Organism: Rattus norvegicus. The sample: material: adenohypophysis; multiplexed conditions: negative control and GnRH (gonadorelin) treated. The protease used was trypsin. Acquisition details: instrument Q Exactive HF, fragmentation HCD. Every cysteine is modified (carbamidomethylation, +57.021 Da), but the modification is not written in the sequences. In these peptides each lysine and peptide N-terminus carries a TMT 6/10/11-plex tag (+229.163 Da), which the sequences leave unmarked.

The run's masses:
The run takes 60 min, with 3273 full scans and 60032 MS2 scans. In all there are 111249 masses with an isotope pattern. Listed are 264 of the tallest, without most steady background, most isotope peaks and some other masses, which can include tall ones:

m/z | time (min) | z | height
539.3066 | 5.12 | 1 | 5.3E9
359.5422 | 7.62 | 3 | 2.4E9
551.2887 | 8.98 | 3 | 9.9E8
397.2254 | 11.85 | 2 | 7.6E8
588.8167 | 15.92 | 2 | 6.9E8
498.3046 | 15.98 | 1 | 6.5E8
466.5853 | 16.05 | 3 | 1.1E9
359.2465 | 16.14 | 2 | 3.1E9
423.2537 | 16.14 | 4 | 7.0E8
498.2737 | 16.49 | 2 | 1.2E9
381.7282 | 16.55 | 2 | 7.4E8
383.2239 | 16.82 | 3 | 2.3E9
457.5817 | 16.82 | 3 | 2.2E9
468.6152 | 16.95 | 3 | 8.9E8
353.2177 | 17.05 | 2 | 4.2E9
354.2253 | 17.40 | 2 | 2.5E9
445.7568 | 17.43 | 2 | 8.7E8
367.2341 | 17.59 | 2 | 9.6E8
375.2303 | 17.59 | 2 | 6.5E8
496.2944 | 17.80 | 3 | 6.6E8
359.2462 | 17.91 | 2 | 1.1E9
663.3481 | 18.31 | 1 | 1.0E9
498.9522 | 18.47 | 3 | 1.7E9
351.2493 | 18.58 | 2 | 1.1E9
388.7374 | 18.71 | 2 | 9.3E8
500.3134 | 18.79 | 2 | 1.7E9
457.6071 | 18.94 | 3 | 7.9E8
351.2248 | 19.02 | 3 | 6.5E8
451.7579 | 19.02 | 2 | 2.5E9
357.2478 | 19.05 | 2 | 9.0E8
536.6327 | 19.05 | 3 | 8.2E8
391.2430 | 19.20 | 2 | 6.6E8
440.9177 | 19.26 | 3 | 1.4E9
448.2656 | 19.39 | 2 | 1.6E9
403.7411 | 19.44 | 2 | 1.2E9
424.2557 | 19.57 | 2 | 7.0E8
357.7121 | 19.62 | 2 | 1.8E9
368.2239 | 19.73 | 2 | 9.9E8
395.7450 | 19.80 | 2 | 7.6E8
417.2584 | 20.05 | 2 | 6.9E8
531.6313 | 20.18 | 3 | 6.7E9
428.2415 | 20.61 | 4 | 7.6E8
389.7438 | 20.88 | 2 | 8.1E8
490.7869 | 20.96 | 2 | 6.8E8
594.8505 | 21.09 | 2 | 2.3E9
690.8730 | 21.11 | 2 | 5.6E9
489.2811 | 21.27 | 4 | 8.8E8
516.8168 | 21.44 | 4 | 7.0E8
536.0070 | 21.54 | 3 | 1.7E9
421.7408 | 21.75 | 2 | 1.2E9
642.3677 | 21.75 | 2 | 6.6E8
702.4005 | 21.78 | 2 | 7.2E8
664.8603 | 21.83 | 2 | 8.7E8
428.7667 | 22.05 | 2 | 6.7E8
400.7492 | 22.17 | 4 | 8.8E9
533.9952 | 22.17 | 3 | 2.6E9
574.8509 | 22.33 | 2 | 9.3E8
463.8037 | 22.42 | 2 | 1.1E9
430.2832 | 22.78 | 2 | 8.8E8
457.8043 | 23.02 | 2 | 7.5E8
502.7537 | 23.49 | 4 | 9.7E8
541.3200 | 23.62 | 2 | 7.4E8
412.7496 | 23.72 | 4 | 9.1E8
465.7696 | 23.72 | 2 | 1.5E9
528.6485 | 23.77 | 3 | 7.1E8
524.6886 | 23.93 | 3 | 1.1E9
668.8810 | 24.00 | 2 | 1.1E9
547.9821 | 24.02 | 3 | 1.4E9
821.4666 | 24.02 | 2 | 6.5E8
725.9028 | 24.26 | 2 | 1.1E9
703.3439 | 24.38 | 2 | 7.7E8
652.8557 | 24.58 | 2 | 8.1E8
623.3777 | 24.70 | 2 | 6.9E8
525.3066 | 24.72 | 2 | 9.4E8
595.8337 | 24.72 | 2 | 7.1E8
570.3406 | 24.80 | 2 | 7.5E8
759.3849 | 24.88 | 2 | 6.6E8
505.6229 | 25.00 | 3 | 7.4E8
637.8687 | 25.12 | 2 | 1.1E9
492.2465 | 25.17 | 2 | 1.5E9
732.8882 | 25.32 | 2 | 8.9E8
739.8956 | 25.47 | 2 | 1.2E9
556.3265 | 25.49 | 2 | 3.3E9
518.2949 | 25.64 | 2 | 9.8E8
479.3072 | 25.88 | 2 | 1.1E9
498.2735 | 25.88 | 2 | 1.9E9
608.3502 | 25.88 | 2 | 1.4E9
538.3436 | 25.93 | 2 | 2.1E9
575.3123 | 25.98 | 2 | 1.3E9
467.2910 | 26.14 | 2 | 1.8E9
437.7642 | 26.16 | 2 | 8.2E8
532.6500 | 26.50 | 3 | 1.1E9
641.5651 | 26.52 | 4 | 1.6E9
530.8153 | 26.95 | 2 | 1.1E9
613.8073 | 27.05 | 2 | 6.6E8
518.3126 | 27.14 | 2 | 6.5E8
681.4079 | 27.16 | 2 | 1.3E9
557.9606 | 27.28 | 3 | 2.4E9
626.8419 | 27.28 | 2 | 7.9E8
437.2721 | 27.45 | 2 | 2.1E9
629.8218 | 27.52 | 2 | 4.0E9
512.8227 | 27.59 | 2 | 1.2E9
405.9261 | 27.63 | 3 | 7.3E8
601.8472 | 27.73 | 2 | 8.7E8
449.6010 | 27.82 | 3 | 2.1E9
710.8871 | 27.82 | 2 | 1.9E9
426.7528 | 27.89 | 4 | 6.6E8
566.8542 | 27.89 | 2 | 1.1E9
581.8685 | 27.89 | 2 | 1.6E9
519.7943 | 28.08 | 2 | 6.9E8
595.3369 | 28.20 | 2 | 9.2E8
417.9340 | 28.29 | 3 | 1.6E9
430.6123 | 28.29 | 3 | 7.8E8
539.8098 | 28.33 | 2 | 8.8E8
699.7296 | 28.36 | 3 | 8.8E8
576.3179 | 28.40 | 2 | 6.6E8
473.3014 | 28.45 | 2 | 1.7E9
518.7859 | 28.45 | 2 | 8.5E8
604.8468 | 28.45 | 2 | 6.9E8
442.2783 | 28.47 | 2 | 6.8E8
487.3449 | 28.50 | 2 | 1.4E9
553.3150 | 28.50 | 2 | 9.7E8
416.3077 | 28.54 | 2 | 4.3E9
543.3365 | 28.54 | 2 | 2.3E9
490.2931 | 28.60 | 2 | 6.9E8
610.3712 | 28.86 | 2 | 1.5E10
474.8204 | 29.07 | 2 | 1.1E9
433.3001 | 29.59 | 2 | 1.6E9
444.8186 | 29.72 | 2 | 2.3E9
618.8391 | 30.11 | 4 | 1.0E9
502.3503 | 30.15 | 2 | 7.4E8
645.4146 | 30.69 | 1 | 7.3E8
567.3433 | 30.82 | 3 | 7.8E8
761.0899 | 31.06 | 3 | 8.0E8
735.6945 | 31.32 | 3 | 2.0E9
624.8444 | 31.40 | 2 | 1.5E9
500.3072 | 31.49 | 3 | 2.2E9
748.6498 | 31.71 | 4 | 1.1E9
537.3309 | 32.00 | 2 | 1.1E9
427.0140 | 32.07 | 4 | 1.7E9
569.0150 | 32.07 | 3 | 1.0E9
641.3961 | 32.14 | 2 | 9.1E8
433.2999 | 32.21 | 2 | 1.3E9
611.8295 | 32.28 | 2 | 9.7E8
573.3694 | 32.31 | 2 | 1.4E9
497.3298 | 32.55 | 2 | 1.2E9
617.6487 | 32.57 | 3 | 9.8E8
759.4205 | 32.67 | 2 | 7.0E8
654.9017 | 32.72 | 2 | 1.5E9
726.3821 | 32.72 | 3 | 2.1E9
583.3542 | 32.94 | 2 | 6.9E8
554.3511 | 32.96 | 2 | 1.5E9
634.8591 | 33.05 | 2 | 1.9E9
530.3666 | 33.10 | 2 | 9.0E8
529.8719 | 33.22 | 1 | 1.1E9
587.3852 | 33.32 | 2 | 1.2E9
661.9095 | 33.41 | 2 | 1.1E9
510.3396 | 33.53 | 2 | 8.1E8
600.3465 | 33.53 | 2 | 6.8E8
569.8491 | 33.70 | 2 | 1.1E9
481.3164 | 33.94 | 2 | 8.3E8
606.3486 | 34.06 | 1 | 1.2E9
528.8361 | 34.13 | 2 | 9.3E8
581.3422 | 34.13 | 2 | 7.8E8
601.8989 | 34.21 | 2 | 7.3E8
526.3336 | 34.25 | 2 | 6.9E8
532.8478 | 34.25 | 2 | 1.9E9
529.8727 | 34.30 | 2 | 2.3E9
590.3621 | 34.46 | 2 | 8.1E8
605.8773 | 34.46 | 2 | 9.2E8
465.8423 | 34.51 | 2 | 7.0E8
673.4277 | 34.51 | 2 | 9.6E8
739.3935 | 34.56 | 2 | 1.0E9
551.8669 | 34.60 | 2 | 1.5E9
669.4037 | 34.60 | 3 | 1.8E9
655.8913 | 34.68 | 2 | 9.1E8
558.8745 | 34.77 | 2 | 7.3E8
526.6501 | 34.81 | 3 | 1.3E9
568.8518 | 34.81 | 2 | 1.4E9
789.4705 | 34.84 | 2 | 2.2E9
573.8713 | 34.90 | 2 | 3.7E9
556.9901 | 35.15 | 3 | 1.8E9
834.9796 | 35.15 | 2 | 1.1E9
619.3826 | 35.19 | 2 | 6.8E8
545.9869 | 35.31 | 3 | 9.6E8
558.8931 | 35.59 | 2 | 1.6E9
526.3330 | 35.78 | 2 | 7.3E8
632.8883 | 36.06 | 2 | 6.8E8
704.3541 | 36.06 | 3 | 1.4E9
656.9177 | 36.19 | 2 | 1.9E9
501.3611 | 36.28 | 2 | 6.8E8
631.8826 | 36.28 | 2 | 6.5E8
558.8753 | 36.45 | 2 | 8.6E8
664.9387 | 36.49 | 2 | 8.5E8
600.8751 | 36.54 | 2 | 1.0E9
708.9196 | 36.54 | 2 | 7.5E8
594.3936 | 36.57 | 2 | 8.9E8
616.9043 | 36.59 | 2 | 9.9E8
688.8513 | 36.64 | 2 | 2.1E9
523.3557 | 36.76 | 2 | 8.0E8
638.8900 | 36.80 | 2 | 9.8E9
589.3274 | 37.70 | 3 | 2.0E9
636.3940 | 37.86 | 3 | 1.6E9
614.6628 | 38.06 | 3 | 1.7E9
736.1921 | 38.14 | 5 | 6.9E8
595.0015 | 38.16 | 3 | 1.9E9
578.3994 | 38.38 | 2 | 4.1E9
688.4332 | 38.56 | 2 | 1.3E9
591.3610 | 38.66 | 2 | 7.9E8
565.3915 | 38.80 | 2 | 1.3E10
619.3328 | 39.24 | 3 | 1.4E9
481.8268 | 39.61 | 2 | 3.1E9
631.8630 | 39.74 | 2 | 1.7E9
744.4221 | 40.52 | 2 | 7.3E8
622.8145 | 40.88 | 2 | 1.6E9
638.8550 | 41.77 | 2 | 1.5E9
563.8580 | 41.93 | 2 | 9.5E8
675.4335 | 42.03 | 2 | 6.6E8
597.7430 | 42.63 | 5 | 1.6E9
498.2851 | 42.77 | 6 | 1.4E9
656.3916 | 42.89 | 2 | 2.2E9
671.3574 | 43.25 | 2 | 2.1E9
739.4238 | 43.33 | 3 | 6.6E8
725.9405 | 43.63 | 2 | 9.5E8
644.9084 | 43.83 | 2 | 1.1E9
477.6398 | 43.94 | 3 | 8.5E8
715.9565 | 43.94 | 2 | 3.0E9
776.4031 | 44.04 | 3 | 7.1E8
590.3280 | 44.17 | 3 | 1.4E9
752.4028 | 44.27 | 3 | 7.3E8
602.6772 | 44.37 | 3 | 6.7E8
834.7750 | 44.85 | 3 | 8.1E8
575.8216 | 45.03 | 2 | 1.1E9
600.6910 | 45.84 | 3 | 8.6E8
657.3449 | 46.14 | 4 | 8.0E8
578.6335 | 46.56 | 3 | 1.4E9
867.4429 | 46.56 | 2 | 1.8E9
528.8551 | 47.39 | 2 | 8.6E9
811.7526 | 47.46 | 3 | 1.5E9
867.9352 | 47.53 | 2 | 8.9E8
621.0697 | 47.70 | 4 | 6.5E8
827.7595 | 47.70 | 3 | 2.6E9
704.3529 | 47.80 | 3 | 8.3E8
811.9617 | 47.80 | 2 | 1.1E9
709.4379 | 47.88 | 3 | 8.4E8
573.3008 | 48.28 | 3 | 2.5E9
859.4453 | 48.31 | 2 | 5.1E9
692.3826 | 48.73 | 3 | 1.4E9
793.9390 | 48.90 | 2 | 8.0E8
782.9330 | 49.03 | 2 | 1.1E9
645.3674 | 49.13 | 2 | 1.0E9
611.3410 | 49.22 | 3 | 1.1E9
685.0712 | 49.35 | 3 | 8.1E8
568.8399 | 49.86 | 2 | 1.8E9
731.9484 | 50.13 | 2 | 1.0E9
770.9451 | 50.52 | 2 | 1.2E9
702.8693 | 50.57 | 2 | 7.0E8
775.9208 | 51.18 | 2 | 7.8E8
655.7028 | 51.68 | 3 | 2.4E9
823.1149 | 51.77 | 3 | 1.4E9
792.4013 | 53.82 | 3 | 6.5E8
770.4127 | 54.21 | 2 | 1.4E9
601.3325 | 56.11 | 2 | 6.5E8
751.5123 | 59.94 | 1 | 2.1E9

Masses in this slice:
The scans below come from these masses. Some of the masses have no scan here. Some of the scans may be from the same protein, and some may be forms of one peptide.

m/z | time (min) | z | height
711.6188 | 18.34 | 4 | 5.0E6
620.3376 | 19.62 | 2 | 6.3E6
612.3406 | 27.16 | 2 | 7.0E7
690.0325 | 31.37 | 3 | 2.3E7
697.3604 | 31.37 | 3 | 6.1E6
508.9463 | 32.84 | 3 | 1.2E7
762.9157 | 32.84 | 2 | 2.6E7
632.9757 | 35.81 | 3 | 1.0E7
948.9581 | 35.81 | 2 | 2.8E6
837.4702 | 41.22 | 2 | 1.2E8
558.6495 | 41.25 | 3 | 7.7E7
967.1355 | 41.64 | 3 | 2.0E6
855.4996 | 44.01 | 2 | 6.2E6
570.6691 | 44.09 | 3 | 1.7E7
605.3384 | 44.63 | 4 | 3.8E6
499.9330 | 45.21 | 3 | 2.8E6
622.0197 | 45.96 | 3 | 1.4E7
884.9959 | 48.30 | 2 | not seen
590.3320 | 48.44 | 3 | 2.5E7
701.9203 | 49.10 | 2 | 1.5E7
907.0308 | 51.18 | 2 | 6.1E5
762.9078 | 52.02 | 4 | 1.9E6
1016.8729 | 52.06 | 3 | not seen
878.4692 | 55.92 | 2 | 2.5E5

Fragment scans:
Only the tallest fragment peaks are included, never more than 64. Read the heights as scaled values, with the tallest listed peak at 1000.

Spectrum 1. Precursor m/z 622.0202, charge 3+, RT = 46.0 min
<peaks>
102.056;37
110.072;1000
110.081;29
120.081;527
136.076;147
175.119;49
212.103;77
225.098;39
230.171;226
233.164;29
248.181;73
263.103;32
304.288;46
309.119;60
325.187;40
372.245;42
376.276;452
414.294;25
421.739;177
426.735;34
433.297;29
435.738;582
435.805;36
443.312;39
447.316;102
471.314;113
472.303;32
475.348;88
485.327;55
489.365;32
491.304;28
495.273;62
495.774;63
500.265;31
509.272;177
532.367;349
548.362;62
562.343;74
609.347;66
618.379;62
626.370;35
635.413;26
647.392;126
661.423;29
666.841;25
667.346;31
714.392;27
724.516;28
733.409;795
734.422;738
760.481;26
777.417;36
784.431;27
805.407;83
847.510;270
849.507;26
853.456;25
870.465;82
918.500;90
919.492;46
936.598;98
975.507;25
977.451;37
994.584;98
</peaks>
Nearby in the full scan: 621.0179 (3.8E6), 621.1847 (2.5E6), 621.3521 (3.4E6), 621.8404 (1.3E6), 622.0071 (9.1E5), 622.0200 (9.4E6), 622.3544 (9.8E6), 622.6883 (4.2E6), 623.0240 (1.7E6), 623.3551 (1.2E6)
Peptide call: AAVFN(deam)HFISDGVK [99%]
Protein: Complement C3 (C3, P01026)
Peak identities:
- 110.072: immonium H
- 120.081: immonium F
- 230.171: whole tag
- 263.103: internal-FN(deam)
- 372.245: b2+
- 376.276: y1+
- 426.735: b6-H2O++
- 435.738: b6++
- 471.314: b3+
- 475.348: y2+
- 500.265: b7-H2O++
- 509.272: b7++
- 532.367: y3+
- 618.379: b4+
- 647.392: y4+
- 666.841: b10++
- 667.346: b10++ M+1
- 733.409: b5+
- 734.422: y5+
- 847.510: y6+
- 870.465: b6+
- 994.584: y7+

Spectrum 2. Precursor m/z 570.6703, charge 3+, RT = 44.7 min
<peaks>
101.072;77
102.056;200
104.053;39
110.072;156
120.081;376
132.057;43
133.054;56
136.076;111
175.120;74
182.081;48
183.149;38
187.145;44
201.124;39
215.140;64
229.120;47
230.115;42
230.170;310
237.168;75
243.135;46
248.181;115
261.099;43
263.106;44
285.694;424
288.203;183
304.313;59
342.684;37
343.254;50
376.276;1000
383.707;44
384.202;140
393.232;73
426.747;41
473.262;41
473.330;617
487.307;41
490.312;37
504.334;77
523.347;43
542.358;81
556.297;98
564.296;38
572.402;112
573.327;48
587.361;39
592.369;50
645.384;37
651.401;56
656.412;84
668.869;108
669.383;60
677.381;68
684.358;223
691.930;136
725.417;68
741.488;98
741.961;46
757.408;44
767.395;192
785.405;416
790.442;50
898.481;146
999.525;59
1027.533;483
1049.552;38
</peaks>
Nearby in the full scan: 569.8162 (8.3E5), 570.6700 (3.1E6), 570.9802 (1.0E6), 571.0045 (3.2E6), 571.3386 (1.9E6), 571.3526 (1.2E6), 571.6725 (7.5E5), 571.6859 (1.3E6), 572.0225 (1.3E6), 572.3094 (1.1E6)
Peptide call: YYQTIEIPPK [99%]
Protein: Complement C3 (C3, P01026)
Peak identities:
- 101.072: immonium Q
- 102.056: immonium E
- 136.076: immonium Y
- 187.145: internal-TI-CO
- 215.140: internal-TI
- 230.115: internal-QT
- 230.170: whole tag
- 237.168: y2++
- 243.135: internal-IE
- 285.694: y3++
- 376.276: y1+
- 393.232: b1+
- 473.330: y2+
- 556.297: b2+
- 684.358: b3+
- 757.408: a4+
- 767.395: b4-H2O+
- 785.405: b4+
- 898.481: b5+
- 1027.533: b6+

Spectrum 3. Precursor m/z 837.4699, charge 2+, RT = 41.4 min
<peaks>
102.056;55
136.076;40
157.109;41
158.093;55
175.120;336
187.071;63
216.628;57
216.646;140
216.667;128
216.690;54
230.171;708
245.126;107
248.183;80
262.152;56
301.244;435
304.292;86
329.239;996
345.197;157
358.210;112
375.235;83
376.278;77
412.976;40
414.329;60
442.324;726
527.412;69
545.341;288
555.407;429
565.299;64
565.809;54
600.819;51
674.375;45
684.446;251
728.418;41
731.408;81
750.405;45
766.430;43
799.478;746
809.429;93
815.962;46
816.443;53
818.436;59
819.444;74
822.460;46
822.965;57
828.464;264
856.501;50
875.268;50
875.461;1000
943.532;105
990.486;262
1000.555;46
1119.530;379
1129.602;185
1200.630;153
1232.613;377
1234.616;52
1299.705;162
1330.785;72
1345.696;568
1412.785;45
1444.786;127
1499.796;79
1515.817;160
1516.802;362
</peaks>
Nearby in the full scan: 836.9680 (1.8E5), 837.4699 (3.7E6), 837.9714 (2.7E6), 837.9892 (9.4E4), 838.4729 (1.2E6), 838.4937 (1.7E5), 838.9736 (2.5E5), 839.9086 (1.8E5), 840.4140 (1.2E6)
Peptide call: VLIEDGSGEAVLSR [99%]
Protein: Complement C3 (C3, P01026)
Peak identities:
- 102.056: immonium E
- 157.109: y1-H2O+
- 158.093: y1-NH3+
- 175.120: y1+
- 187.071: internal-GE
- 230.171: whole tag
- 245.126: y2-NH3+
- 262.152: y2+
- 301.244: a1+
- 329.239: b1+
- 358.210: y3-NH3+
- 375.235: y3+
- 414.329: a2+
- 442.324: b2+
- 527.412: a3+
- 545.341: y5+
- 555.407: b3+
- 684.446: b4+
- 731.408: y7+
- 799.478: b5+
- 818.436: y8+
- 828.464: precursor-H2O++
- 856.501: b6+
- 875.461: y9+
- 943.532: b7+
- 990.486: y10+
- 1000.555: b8+
- 1119.530: y11+
- 1129.602: b9+
- 1200.630: b10+
- 1232.613: y12+
- 1299.705: b11+
- 1345.696: y13+
- 1412.785: b12+

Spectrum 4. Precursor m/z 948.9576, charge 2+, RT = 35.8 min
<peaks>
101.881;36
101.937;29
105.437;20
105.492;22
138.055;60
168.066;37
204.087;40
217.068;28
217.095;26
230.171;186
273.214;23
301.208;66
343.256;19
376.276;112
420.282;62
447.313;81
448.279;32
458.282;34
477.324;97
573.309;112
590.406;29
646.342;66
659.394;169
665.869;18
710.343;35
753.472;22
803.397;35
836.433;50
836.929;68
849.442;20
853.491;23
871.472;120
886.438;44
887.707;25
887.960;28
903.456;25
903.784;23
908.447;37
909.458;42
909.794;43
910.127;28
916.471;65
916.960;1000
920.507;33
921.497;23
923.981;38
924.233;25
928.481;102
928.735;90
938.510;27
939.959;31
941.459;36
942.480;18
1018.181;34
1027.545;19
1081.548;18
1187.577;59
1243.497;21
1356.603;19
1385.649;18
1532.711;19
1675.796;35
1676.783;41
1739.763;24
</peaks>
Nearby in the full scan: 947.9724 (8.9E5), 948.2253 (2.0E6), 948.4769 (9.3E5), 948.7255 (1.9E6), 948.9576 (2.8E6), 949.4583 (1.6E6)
Peptide call: AFM(ox)DCCNYITK [99%]
Protein: Complement C3 (C3, P01026)
Peak identities:
- 230.171: whole tag
- 273.214: a1+
- 301.208: b1+
- 376.276: y1+
- 420.282: a2+
- 448.279: b2+
- 477.324: y2+
- 590.406: y3+
- 646.342: b4-CH4SO+
- 710.343: b4+
- 753.472: y4+
- 916.960: precursor-CH4SO++
- 939.959: precursor-H2O++
- 1027.545: y6+
- 1187.577: y7+
- 1385.649: y9-CH4SO+
- 1532.711: y10-CH4SO+

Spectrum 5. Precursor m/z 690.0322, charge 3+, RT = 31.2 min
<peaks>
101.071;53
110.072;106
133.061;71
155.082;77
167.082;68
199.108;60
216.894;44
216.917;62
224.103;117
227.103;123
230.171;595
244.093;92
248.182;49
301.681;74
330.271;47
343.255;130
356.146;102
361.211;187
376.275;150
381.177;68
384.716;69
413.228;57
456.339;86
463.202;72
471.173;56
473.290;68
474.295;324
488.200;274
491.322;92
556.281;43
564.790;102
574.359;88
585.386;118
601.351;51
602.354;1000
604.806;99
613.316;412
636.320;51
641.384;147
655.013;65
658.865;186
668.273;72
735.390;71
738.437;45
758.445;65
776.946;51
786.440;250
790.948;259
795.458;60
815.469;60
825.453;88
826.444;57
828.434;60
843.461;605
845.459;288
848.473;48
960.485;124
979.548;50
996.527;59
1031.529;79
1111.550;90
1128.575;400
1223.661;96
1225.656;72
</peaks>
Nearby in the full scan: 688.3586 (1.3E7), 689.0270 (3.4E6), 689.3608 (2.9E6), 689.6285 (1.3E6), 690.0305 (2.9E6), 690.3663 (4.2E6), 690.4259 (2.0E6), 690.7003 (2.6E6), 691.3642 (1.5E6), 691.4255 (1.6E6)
Peptide call: MLQPSGPPADKPEEN [99%]
Protein: Splicing factor 3B subunit 5 (Sf3b5, A6JP52)
Peak identities:
- 101.071: immonium Q
- 133.061: y1+
- 155.082: internal-GP
- 199.108: internal-PE-CO
- 227.103: internal-PE
- 230.171: whole tag
- 244.093: y2-H2O+
- 356.146: internal-PEE
- 361.211: b1+
- 381.177: internal-PPAD
- 471.173: y4-NH3+
- 473.290: internal-DK
- 474.295: b2+
- 488.200: y4+
- 556.281: y8-NH3++
- 564.790: y8++
- 574.359: a3+
- 602.354: b3+
- 604.806: y9-NH3++
- 613.316: y9++
- 641.384: internal-PADK
- 738.437: internal-PPADK
- 758.445: a5+
- 786.440: b5+
- 790.948: b11++
- 815.469: a6+
- 825.453: b6-H2O+
- 828.434: y5-NH3+
- 843.461: b6+
- 845.459: y5+
- 960.485: y6+
- 1031.529: y7+
- 1111.550: y8-NH3+
- 1128.575: y8+

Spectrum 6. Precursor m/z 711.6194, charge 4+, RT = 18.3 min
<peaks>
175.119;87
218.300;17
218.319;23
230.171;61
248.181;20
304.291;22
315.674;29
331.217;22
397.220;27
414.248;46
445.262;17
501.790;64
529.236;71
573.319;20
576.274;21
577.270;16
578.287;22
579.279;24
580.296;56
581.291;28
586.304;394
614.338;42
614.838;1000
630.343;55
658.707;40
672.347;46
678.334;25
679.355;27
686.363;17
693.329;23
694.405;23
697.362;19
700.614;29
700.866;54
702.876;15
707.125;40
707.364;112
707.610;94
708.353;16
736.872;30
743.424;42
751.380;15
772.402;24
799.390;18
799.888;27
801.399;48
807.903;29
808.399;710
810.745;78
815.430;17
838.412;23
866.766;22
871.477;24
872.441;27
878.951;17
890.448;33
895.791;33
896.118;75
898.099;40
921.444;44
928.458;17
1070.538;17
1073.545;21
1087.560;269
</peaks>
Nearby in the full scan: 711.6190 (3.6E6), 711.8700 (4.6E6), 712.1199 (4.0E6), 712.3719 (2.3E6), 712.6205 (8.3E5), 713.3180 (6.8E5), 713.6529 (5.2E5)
Peptide call: TNQGLQTDQREDPECAKPAAR [99%]
Protein: Complement C3 (C3, P01026)
Peak identities:
- 175.119: y1+
- 230.171: whole tag
- 331.217: b1+
- 397.220: y4-NH3+
- 414.248: y4+
- 445.262: b2+
- 501.790: y7++
- 529.236: internal-DQRE
- 573.319: b3+
- 586.304: y13+++
- 614.838: y9++
- 630.343: b4+
- 672.347: y10++
- 686.363: b10++
- 707.364: precursor-NH3++++
- 707.610: precursor-NH3++++ M+1
- 736.872: y11++
- 743.424: b5+
- 799.390: b12-H2O++
- 799.888: b12-NH3++
- 808.399: b12++
- 810.745: b17+++
- 815.430: internal-PECAK
- 838.412: y20+++
- 866.766: b19+++
- 871.477: b6+
- 878.951: y13++
- 890.448: b20+++
- 921.444: b14++
- 1070.538: b8-NH3+
- 1087.560: b8+

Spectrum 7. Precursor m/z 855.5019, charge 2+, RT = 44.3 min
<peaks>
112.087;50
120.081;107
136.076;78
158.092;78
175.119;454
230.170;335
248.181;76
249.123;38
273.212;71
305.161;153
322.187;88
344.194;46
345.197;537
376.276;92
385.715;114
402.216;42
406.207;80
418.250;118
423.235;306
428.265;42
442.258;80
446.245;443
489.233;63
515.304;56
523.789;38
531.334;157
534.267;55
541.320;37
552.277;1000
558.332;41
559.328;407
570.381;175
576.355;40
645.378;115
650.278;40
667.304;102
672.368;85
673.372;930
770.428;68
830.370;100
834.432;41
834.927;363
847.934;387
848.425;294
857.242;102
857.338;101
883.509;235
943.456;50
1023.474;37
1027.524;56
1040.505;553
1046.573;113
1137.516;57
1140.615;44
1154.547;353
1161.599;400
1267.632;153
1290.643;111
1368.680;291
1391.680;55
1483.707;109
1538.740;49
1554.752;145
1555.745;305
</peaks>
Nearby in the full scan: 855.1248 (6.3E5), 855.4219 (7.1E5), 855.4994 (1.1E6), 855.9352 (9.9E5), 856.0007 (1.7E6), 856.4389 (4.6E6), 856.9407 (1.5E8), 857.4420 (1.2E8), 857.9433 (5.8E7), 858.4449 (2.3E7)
Peptide call: YYQTIEIPPK [45%]
Protein: Complement C3 (C3, P01026), if the peptide is right
Peak identities:
- 136.076: immonium Y
- 230.170: whole tag
- 376.276: y1+
- 570.381: y3+
- 1027.524: b6+
- 1140.615: b7+

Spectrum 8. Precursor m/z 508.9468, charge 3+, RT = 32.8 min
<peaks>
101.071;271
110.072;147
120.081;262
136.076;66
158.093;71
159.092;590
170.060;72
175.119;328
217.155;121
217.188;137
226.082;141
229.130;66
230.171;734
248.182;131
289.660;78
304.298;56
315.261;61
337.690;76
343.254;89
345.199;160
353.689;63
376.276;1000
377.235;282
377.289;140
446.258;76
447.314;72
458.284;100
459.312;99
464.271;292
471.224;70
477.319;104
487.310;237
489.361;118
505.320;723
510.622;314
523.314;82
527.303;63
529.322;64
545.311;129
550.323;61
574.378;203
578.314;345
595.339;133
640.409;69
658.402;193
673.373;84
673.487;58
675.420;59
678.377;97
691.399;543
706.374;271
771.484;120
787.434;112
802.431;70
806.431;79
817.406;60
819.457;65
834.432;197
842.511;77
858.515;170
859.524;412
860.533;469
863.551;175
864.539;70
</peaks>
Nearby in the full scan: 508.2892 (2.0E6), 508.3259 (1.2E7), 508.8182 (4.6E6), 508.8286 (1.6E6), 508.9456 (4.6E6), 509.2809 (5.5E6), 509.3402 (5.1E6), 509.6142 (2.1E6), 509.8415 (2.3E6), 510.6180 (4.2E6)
Peptide call: FSNQQWEK [99%]
Protein: Antigen-presenting glycoprotein CD1d (Cd1d, Q63493)
Peak identities:
- 101.071: immonium Q
- 120.081: immonium F
- 159.092: immonium W
- 230.171: whole tag
- 337.690: y3-NH3++
- 376.276: y1+
- 377.235: b1+
- 446.258: b2-H2O+
- 464.271: b2+
- 487.310: y2-H2O+
- 505.320: y2+
- 550.323: a3+
- 578.314: b3+
- 678.377: a4+
- 691.399: y3+
- 706.374: b4+
- 802.431: y4-NH3+
- 817.406: b5-NH3+
- 819.457: y4+
- 834.432: b5+

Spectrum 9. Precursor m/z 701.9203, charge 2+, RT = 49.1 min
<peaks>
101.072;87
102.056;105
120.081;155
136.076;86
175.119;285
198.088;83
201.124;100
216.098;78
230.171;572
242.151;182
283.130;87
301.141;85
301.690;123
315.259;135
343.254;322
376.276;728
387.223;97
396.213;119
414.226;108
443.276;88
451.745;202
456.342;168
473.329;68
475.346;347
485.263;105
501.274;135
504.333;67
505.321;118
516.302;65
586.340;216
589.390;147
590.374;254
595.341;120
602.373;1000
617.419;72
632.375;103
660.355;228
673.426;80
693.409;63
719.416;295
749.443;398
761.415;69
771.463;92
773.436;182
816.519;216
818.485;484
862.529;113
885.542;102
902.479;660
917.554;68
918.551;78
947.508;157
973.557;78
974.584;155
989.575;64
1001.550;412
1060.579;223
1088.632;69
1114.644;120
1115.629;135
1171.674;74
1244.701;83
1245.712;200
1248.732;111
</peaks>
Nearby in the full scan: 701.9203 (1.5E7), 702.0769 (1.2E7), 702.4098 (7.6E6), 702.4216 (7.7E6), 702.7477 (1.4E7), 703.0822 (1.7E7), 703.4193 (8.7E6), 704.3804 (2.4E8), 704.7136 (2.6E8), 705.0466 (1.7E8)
Peptide call: LLWESGSLLR [90%]
Protein: Complement C3 (C3, P01026)
Peak identities:
- 102.056: immonium E
- 175.119: y1+
- 230.171: whole tag
- 315.259: a1+
- 343.254: b1+
- 456.342: b2+
- 632.375: y6+
- 693.409: precursor-NH3++
- 761.415: y7+
- 771.463: b4+
- 947.508: y8+
- 1060.579: y9+
- 1115.629: b8+
Probable co-eluting peptide: IFVGGLSANTVVEDVK, charge 3, m/z 702.75; its peaks: y1+ 376.276, y2+ 475.346, b3+ 589.390, y3+ 590.374, y4+ 719.416, b6+ 816.519, y5+ 818.485, y6+ 917.554, b8+ 974.584, b9+ 1088.632

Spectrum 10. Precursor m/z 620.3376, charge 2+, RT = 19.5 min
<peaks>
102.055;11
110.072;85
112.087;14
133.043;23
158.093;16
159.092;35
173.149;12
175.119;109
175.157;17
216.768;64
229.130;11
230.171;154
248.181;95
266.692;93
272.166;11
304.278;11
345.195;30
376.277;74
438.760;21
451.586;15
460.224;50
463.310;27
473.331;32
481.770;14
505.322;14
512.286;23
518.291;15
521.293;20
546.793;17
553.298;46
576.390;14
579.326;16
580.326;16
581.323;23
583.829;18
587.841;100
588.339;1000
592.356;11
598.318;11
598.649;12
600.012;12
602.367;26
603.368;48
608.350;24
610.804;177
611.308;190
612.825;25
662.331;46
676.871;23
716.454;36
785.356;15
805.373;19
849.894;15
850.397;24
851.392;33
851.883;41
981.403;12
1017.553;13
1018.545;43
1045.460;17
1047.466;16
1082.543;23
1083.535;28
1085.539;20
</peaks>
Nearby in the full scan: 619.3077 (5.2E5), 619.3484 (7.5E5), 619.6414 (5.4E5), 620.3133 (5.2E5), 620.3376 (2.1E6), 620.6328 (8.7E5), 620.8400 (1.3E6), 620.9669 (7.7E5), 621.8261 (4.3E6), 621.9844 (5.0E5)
Peptide call: DDGM(ox)LSK [90%]
Protein: Complement C3 (C3, P01026)
Peak identities:
- 230.171: whole tag
- 345.195: b1+
- 376.277: y1+
- 460.224: b2+
- 463.310: y2+
- 576.390: y3+
- 588.339: precursor-CH4SO++
- 716.454: y5-CH4SO+

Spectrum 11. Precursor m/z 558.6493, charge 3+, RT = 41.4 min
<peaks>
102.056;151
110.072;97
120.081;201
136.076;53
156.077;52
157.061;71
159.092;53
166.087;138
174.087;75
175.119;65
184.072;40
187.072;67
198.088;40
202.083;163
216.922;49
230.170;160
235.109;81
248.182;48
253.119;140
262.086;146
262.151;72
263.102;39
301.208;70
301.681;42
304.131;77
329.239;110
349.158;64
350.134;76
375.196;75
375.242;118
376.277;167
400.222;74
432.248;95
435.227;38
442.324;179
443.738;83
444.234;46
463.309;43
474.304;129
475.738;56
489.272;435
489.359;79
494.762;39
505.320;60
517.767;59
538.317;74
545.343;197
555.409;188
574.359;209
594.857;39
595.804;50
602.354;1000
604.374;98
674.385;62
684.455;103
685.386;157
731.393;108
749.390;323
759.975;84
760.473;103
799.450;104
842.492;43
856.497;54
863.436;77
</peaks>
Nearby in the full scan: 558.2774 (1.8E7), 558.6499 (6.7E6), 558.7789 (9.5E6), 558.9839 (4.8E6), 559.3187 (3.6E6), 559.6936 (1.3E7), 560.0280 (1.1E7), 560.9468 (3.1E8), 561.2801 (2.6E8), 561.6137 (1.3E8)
The same neutral mass as scan 3, at another charge and at about the same time. Shared peaks include that scan's b1+, b2+, b3+, b4+, b6+, y1+, y2+ and y5+.
Peptide call: VLIEDGSGEAVLSR [99%]
Protein: Complement C3 (C3, P01026)
Peak identities:
- 102.056: immonium E
- 175.119: y1+
- 230.170: whole tag
- 262.151: y2+
- 329.239: b1+
- 442.324: b2+
- 474.304: y4+
- 545.343: y5+
- 555.409: b3+
- 674.385: y6+
- 684.455: b4+
- 856.497: b6+

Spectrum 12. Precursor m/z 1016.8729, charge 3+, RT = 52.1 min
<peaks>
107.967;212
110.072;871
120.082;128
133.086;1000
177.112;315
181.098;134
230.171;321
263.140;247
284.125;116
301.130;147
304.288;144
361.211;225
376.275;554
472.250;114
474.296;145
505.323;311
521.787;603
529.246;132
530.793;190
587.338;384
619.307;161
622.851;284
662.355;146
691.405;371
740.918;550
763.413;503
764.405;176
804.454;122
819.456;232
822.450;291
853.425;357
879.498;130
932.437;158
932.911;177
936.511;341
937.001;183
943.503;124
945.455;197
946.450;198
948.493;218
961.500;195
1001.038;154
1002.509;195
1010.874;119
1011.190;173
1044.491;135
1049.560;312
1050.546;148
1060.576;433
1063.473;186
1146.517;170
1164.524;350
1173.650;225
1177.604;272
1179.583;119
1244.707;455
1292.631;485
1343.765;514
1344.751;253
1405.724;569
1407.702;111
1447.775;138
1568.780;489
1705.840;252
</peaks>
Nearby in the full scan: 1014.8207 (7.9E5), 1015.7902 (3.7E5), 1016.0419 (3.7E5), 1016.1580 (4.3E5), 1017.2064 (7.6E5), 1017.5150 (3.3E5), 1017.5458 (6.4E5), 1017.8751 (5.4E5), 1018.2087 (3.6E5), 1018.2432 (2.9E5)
Peptide call: MIGMTPTVIAVHYLDQTEQWEK [99%]
Protein: Complement C3 (C3, P01026)
Peak identities:
- 110.072: immonium H
- 230.171: whole tag
- 301.130: internal-HY
- 361.211: b1+
- 376.275: y1+
- 474.296: b2+
- 505.323: y2+
- 662.355: b4+
- 691.405: y3+
- 740.918: b12++
- 763.413: b5+
- 819.456: y4+
- 822.450: b13++
- 853.425: y11++
- 936.511: b15++
- 943.503: b7-H2O+
- 948.493: y5+
- 961.500: b7+
- 1010.874: precursor-H2O+++
- 1011.190: precursor-NH3+++
- 1049.560: y6+
- 1060.576: b8+
- 1173.650: b9+
- 1177.604: y7+
- 1179.583: b19++
- 1244.707: b10+
- 1292.631: y8+
- 1343.765: b11+
- 1405.724: y9+
- 1568.780: y10+
- 1705.840: y11+

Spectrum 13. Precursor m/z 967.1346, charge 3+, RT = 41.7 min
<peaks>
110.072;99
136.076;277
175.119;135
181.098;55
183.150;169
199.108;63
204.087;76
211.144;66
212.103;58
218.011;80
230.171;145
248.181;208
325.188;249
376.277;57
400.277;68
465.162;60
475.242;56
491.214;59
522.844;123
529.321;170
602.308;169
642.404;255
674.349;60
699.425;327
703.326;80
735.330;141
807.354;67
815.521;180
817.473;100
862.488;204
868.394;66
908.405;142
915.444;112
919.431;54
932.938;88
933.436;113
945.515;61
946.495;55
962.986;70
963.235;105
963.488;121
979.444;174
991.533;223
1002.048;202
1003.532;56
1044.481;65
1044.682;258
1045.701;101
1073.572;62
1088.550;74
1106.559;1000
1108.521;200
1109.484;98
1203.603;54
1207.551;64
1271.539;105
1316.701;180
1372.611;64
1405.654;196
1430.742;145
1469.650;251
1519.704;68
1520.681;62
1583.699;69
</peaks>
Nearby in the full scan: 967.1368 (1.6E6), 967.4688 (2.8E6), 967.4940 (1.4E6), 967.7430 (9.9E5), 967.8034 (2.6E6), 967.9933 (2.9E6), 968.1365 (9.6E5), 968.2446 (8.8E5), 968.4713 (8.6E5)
Peptide call: AVEIGYEDPINPTYEATNAM(ox)YHR [99%]
Protein: Proline dehydrogenase (Prodh, F1MAR6)
Peak identities:
- 110.072: immonium H
- 136.076: immonium Y
- 175.119: y1+
- 181.098: internal-PT-H2O
- 183.150: internal-PI-CO
- 199.108: internal-PT
- 211.144: internal-PI
- 212.103: internal-NP
- 230.171: whole tag
- 325.188: internal-PIN
- 400.277: b2+
- 465.162: internal-GYED
- 475.242: y3+
- 491.214: internal-PTYE
- 529.321: b3+
- 642.404: b4+
- 699.425: b5+
- 703.326: y12-CH4SO++
- 735.330: y12++
- 807.354: y6+
- 862.488: b6+
- 908.405: y7+
- 915.444: y8-CH4SO+
- 979.444: y8+
- 991.533: b7+
- 1088.550: b8-H2O+
- 1106.559: b8+
- 1203.603: b9+
- 1207.551: y10-CH4SO+
- 1271.539: y10+
- 1316.701: b10+
- 1405.654: y12-CH4SO+
- 1430.742: b11+
- 1469.650: y12+
- 1519.704: y13-CH4SO+
- 1583.699: y13+

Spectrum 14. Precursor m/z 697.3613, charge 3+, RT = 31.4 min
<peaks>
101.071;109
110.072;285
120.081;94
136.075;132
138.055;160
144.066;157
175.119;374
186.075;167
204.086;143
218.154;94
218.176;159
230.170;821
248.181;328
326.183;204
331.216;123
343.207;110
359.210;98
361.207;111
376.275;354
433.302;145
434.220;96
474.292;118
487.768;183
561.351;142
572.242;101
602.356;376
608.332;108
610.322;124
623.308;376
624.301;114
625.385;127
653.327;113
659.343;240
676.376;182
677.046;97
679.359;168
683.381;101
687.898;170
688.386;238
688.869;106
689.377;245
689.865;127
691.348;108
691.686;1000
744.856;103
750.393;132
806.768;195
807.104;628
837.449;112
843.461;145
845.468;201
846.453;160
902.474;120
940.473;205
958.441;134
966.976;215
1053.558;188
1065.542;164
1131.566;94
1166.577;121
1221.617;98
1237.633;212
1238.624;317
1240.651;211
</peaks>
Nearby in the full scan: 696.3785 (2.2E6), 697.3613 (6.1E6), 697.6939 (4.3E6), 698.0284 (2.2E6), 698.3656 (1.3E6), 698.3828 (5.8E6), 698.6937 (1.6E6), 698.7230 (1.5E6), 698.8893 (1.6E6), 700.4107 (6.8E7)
Peptide call: unknown

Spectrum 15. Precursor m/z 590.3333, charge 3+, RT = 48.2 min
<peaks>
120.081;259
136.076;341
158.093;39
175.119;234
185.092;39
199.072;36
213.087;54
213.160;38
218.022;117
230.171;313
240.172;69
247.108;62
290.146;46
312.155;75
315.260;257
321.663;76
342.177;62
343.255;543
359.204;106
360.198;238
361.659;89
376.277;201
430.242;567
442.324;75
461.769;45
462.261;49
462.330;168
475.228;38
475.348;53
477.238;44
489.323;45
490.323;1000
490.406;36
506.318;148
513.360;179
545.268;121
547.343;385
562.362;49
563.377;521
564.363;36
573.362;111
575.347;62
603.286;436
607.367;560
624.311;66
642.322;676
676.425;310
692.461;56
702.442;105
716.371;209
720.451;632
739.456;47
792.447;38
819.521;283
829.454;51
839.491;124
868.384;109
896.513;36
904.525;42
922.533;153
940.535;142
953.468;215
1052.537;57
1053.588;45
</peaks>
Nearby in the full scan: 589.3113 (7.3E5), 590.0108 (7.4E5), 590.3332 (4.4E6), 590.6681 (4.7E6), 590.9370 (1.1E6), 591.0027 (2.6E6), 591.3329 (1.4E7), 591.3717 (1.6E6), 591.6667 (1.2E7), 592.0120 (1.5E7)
Peptide call: LVAYYTLIGAN(deam)GQR [98%]
Protein: Complement C3 (C3, P01026)
Peak identities:
- 136.076: immonium Y
- 158.093: y1-NH3+
- 175.119: y1+
- 230.171: whole tag
- 315.260: a1+
- 343.255: b1+
- 360.198: y3+
- 442.324: b2+
- 475.228: y4+
- 513.360: b3+
- 603.286: y6+
- 676.425: b4+
- 716.371: y7+
- 829.454: y8+
- 839.491: b5+
- 922.533: b6-H2O+
- 940.535: b6+

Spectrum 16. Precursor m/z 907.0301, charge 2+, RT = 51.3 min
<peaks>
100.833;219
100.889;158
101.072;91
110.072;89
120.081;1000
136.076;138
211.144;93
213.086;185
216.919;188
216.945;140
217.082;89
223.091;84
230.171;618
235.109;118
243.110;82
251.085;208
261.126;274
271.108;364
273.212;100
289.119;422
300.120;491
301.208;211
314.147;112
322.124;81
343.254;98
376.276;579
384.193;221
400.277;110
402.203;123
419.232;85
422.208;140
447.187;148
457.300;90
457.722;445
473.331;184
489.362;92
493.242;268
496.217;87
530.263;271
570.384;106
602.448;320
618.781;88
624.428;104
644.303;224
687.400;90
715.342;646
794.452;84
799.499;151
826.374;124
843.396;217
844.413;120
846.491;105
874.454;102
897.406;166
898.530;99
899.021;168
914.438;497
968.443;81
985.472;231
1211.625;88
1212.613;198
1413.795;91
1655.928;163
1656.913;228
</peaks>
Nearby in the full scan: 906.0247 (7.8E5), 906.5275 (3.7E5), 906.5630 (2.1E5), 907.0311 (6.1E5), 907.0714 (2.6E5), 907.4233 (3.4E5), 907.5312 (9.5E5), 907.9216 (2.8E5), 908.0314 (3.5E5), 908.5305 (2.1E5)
Peptide call: AVGLFESYDLLK [99%]
Protein: Zinc transporter (Slc30a5, A6I5B5)
Peak identities:
- 120.081: immonium F
- 136.076: immonium Y
- 230.171: whole tag
- 273.212: a1+
- 301.208: b1+
- 376.276: y1+
- 400.277: b2+
- 457.300: b3+
- 489.362: y2+
- 570.384: b4+
- 602.448: y3+
- 846.491: b6+
- 898.530: precursor-NH3++
- 1211.625: b9+
- 1413.795: y10+

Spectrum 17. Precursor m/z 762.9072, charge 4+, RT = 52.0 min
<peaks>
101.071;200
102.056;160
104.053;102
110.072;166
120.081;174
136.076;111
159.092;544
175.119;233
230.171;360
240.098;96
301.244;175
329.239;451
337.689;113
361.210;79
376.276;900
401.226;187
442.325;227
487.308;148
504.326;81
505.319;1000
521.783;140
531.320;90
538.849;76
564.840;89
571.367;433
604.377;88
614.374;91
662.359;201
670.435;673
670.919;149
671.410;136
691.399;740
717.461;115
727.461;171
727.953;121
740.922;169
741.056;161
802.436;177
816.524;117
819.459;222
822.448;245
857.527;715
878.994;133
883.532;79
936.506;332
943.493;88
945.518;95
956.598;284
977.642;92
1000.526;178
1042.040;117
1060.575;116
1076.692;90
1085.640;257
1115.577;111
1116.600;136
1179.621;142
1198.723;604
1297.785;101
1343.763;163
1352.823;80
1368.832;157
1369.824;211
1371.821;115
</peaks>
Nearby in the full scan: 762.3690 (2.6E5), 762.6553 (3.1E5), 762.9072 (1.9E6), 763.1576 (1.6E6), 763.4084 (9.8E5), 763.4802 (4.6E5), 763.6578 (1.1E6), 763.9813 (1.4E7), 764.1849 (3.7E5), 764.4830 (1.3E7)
The same neutral mass as scan 12, at another charge and at about the same time. Shared peaks include that scan's b11+, b12++, b13++, b15++, y1+, y2+, y3+ and y4+.
Peptide call: MIGMTPTVIAVHYLDQTEQWEK [99%]
Protein: Complement C3 (C3, P01026)
Peak identities:
- 101.071: immonium Q
- 102.056: immonium E
- 104.053: immonium M
- 110.072: immonium H
- 136.076: immonium Y
- 159.092: immonium W
- 230.171: whole tag
- 337.689: y3-NH3++
- 361.210: b1+
- 376.276: y1+
- 401.226: y4-H2O++
- 487.308: y2-H2O+
- 505.319: y2+
- 531.320: b3+
- 662.359: b4+
- 691.399: y3+
- 740.922: b12++
- 802.436: y4-NH3+
- 819.459: y4+
- 822.448: b13++
- 878.994: b14++
- 936.506: b15++
- 943.493: b7-H2O+
- 1000.526: b16++
- 1042.040: b17-H2O++
- 1060.575: b8+
- 1115.577: b18++
- 1179.621: b19++
- 1343.763: b11+

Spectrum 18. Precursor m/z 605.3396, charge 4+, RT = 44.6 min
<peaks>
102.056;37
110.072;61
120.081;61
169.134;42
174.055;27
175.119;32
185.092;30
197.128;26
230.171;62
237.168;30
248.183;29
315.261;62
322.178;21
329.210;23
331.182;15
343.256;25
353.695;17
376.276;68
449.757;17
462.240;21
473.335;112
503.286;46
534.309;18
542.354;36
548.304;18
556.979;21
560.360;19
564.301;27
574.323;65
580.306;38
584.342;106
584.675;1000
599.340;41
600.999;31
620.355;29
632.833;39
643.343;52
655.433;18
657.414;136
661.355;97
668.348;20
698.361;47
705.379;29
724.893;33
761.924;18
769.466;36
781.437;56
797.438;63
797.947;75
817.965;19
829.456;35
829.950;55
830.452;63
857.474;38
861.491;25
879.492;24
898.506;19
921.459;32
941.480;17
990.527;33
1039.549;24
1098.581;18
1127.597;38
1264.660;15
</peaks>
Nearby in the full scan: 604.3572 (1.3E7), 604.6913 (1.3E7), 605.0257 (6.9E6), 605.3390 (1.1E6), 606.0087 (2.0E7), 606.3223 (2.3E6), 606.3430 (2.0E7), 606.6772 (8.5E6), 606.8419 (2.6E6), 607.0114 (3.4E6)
Peptide call: LCASPVLLAHHEQLFQVAR [99%]
Protein: Proline dehydrogenase (Prodh, F1MAR6)
Peak identities:
- 102.056: immonium E
- 110.072: immonium H
- 120.081: immonium F
- 175.119: y1+
- 230.171: whole tag
- 315.261: a1+
- 343.256: b1+
- 503.286: b2+
- 564.301: y9++
- 574.323: b3+
- 620.355: y5+
- 632.833: y10++
- 643.343: b4-H2O+
- 661.355: b4+
- 668.348: y11++
- 724.893: y12++
- 781.437: y13++
- 857.474: b6+
- 861.491: y7+
- 879.492: y15++
- 990.527: y8+
- 1127.597: y9+
- 1264.660: y10+

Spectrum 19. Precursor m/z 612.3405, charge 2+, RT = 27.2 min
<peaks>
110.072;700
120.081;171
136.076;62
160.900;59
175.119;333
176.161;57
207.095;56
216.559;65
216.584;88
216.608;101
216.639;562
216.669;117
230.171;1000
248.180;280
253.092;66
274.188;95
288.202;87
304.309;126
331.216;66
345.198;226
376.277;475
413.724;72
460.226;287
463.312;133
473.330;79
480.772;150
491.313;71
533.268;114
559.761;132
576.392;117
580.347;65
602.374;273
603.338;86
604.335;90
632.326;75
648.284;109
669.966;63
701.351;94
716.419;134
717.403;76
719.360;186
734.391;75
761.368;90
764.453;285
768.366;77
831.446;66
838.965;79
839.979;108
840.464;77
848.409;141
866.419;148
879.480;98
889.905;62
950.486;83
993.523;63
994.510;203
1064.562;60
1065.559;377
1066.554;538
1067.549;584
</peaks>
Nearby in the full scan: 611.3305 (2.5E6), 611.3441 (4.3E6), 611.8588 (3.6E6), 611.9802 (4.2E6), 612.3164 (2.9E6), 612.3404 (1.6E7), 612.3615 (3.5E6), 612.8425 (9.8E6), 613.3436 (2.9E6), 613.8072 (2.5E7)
Compared with scan 10, this peptide measures about 15.99 Da lighter. The peaks in common include that scan's b1+, b2+, y1+, y2+ and y3+.
Peptide call: DDGMLSK [98%]
Protein: Complement C3 (C3, P01026)
Peak identities:
- 230.171: whole tag
- 345.198: b1+
- 376.277: y1+
- 460.226: b2+
- 463.312: y2+
- 576.392: y3+
- 603.338: precursor-H2O++
- 648.284: b4+
- 761.368: b5+
- 764.453: y5+
- 848.409: b6+
- 879.480: y6+

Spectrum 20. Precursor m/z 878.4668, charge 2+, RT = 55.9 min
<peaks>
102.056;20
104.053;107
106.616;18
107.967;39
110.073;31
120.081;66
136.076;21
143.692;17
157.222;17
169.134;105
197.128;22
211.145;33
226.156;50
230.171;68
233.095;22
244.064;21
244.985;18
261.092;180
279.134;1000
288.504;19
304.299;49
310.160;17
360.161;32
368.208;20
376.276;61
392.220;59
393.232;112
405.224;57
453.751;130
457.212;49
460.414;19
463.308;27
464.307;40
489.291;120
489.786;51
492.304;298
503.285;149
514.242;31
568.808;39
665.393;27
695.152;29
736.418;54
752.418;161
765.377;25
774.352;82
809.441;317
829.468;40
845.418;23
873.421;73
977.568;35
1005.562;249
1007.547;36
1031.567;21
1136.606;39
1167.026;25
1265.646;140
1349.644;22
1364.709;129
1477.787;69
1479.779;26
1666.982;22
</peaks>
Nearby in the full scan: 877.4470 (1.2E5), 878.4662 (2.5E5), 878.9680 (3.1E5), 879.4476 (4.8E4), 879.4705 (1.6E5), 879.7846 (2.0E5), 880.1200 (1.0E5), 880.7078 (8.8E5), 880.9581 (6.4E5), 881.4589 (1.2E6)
Peptide call: YVPYGPVMEVLPY [99%]
Protein: Proline dehydrogenase (Prodh, F1MAR6)
Peak identities:
- 102.056: immonium E
- 104.053: immonium M
- 136.076: immonium Y
- 169.134: internal-VP-CO
- 197.128: internal-VP
- 211.145: internal-LP
- 230.171: whole tag
- 233.095: internal-ME-CO
- 261.092: internal-ME
- 279.134: y2+
- 360.161: internal-VME
- 392.220: y3+
- 393.232: b1+
- 457.212: internal-PVME
- 464.307: a2+
- 492.304: b2+
- 752.418: b4+
- 809.441: b5+
- 977.568: a7+
- 1005.562: b7+
- 1136.606: b8+
- 1265.646: b9+
- 1364.709: b10+
- 1477.787: b11+

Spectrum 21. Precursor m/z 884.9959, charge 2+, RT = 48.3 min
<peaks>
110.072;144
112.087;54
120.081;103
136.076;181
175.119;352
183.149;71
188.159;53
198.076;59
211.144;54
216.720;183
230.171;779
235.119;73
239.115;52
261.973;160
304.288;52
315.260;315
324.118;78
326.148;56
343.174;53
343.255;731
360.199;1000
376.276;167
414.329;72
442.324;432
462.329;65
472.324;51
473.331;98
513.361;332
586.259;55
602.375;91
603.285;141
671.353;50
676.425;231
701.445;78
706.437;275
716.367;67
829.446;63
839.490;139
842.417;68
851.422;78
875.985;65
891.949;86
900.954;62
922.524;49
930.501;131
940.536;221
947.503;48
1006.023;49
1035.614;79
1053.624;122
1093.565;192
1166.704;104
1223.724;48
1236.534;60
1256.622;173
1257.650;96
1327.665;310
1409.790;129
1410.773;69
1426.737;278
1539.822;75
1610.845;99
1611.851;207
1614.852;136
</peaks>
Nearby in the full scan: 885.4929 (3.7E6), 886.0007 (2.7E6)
Same neutral mass as scan 15, in a different charge state and at about the same time. Recurring here: scan 15's b4+, b5+, b6+, y1+, y3+, y6+, y7+ and y8+.
Peptide call: LVAYYTLIGAN(deam)GQR [99%]
Protein: Complement C3 (C3, P01026)
Peak identities:
- 112.087: immonium R-NH3
- 136.076: immonium Y
- 175.119: y1+
- 230.171: whole tag
- 315.260: a1+
- 343.174: y3-NH3+
- 343.255: b1+
- 360.199: y3+
- 414.329: a2+
- 442.324: b2+
- 513.361: b3+
- 586.259: y6-NH3+
- 603.285: y6+
- 676.425: b4+
- 716.367: y7+
- 829.446: y8+
- 839.490: b5+
- 875.985: precursor-H2O++
- 922.524: b6-H2O+
- 930.501: y9+
- 940.536: b6+
- 1035.614: b7-H2O+
- 1053.624: b7+
- 1093.565: y10+
- 1166.704: b8+
- 1223.724: b9+
- 1256.622: y11+
- 1327.665: y12+
- 1409.790: b11+
- 1426.737: y13+

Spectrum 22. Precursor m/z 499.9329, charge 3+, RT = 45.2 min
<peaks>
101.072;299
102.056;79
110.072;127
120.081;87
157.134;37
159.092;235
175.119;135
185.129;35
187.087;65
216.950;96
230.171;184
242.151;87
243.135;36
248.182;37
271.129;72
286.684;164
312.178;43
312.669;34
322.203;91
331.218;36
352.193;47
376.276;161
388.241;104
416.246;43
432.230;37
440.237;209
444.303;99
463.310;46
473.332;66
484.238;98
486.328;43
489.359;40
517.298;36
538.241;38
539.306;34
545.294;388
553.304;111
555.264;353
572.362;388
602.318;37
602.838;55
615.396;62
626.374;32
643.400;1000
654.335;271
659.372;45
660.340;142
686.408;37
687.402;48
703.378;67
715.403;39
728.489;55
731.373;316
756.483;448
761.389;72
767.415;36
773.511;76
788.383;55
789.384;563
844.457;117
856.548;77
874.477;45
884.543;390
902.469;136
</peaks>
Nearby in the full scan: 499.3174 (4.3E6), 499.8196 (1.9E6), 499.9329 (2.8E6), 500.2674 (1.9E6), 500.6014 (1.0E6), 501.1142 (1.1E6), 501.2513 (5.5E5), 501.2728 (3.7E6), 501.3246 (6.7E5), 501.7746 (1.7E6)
Peptide call: WEWLVN(deam)QHR [99%]
Protein: Splicing factor 3B subunit 5 (Sf3b5, A6JP52)
Peak identities:
- 101.072: immonium Q
- 102.056: immonium E
- 110.072: immonium H
- 159.092: immonium W
- 175.119: y1+
- 230.171: whole tag
- 312.178: y2+
- 416.246: b1+
- 440.237: y3+
- 517.298: a2+
- 538.241: y4-NH3+
- 545.294: b2+
- 555.264: y4+
- 654.335: y5+
- 703.378: a3+
- 731.373: b3+
- 767.415: y6+
- 844.457: b4+

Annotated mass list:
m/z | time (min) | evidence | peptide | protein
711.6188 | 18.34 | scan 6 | TNQGLQTDQREDPECAKPAAR | C3
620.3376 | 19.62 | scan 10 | DDGM(ox)LSK | C3
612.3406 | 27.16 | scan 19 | DDGMLSK | C3
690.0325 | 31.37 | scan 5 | MLQPSGPPADKPEEN | Sf3b5
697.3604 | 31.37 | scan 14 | no label | -
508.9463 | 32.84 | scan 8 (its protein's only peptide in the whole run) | FSNQQWEK | Cd1d (rests on one peptide)
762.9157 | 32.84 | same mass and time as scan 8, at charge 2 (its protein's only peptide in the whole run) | FSNQQWEK | Cd1d (rests on one peptide)
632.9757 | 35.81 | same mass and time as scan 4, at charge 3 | AFM(ox)DCCNYITK | C3
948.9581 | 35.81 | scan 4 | AFM(ox)DCCNYITK | C3
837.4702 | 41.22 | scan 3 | VLIEDGSGEAVLSR | C3
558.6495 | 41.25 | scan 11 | VLIEDGSGEAVLSR | C3
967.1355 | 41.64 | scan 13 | AVEIGYEDPINPTYEATNAM(ox)YHR | Prodh
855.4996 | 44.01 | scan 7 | YYQTIEIPPK (only a guess) | C3, if the peptide is right
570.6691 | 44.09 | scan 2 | YYQTIEIPPK | C3
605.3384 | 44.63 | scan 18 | LCASPVLLAHHEQLFQVAR | Prodh
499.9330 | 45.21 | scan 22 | WEWLVN(deam)QHR | Sf3b5
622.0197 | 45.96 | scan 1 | AAVFN(deam)HFISDGVK | C3
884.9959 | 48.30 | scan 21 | LVAYYTLIGAN(deam)GQR | C3
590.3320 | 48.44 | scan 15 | LVAYYTLIGAN(deam)GQR | C3
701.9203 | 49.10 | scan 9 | LLWESGSLLR | C3
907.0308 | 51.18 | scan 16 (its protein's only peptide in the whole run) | AVGLFESYDLLK | Slc30a5 (rests on one peptide)
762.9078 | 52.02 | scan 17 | MIGMTPTVIAVHYLDQTEQWEK | C3
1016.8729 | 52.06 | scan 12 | MIGMTPTVIAVHYLDQTEQWEK | C3
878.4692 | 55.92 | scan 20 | YVPYGPVMEVLPY | Prodh

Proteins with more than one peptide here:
- Scans 1, 2, 3, 4, 6, 9, 10, 11, 12, 15, 17, 19 and 21: 9 peptides of Complement C3 (C3, P01026). These scans cover residues 291-304, 530-543, 647-667, 723-733, 882-891, 914-926, 1015-1036, 1311-1320 and 1498-1504 of its 1663 residues. Scan 7 may belong here too.
- Scans 5 and 22: 2 peptides of Splicing factor 3B subunit 5 (Sf3b5, A6JP52). These scans cover residues 29-37 and 72-86 of its 86 residues.
- Scans 13, 18 and 20: 3 peptides of Proline dehydrogenase (Prodh, F1MAR6). These scans cover residues 105-123, 480-502 and 574-586 of its 626 residues.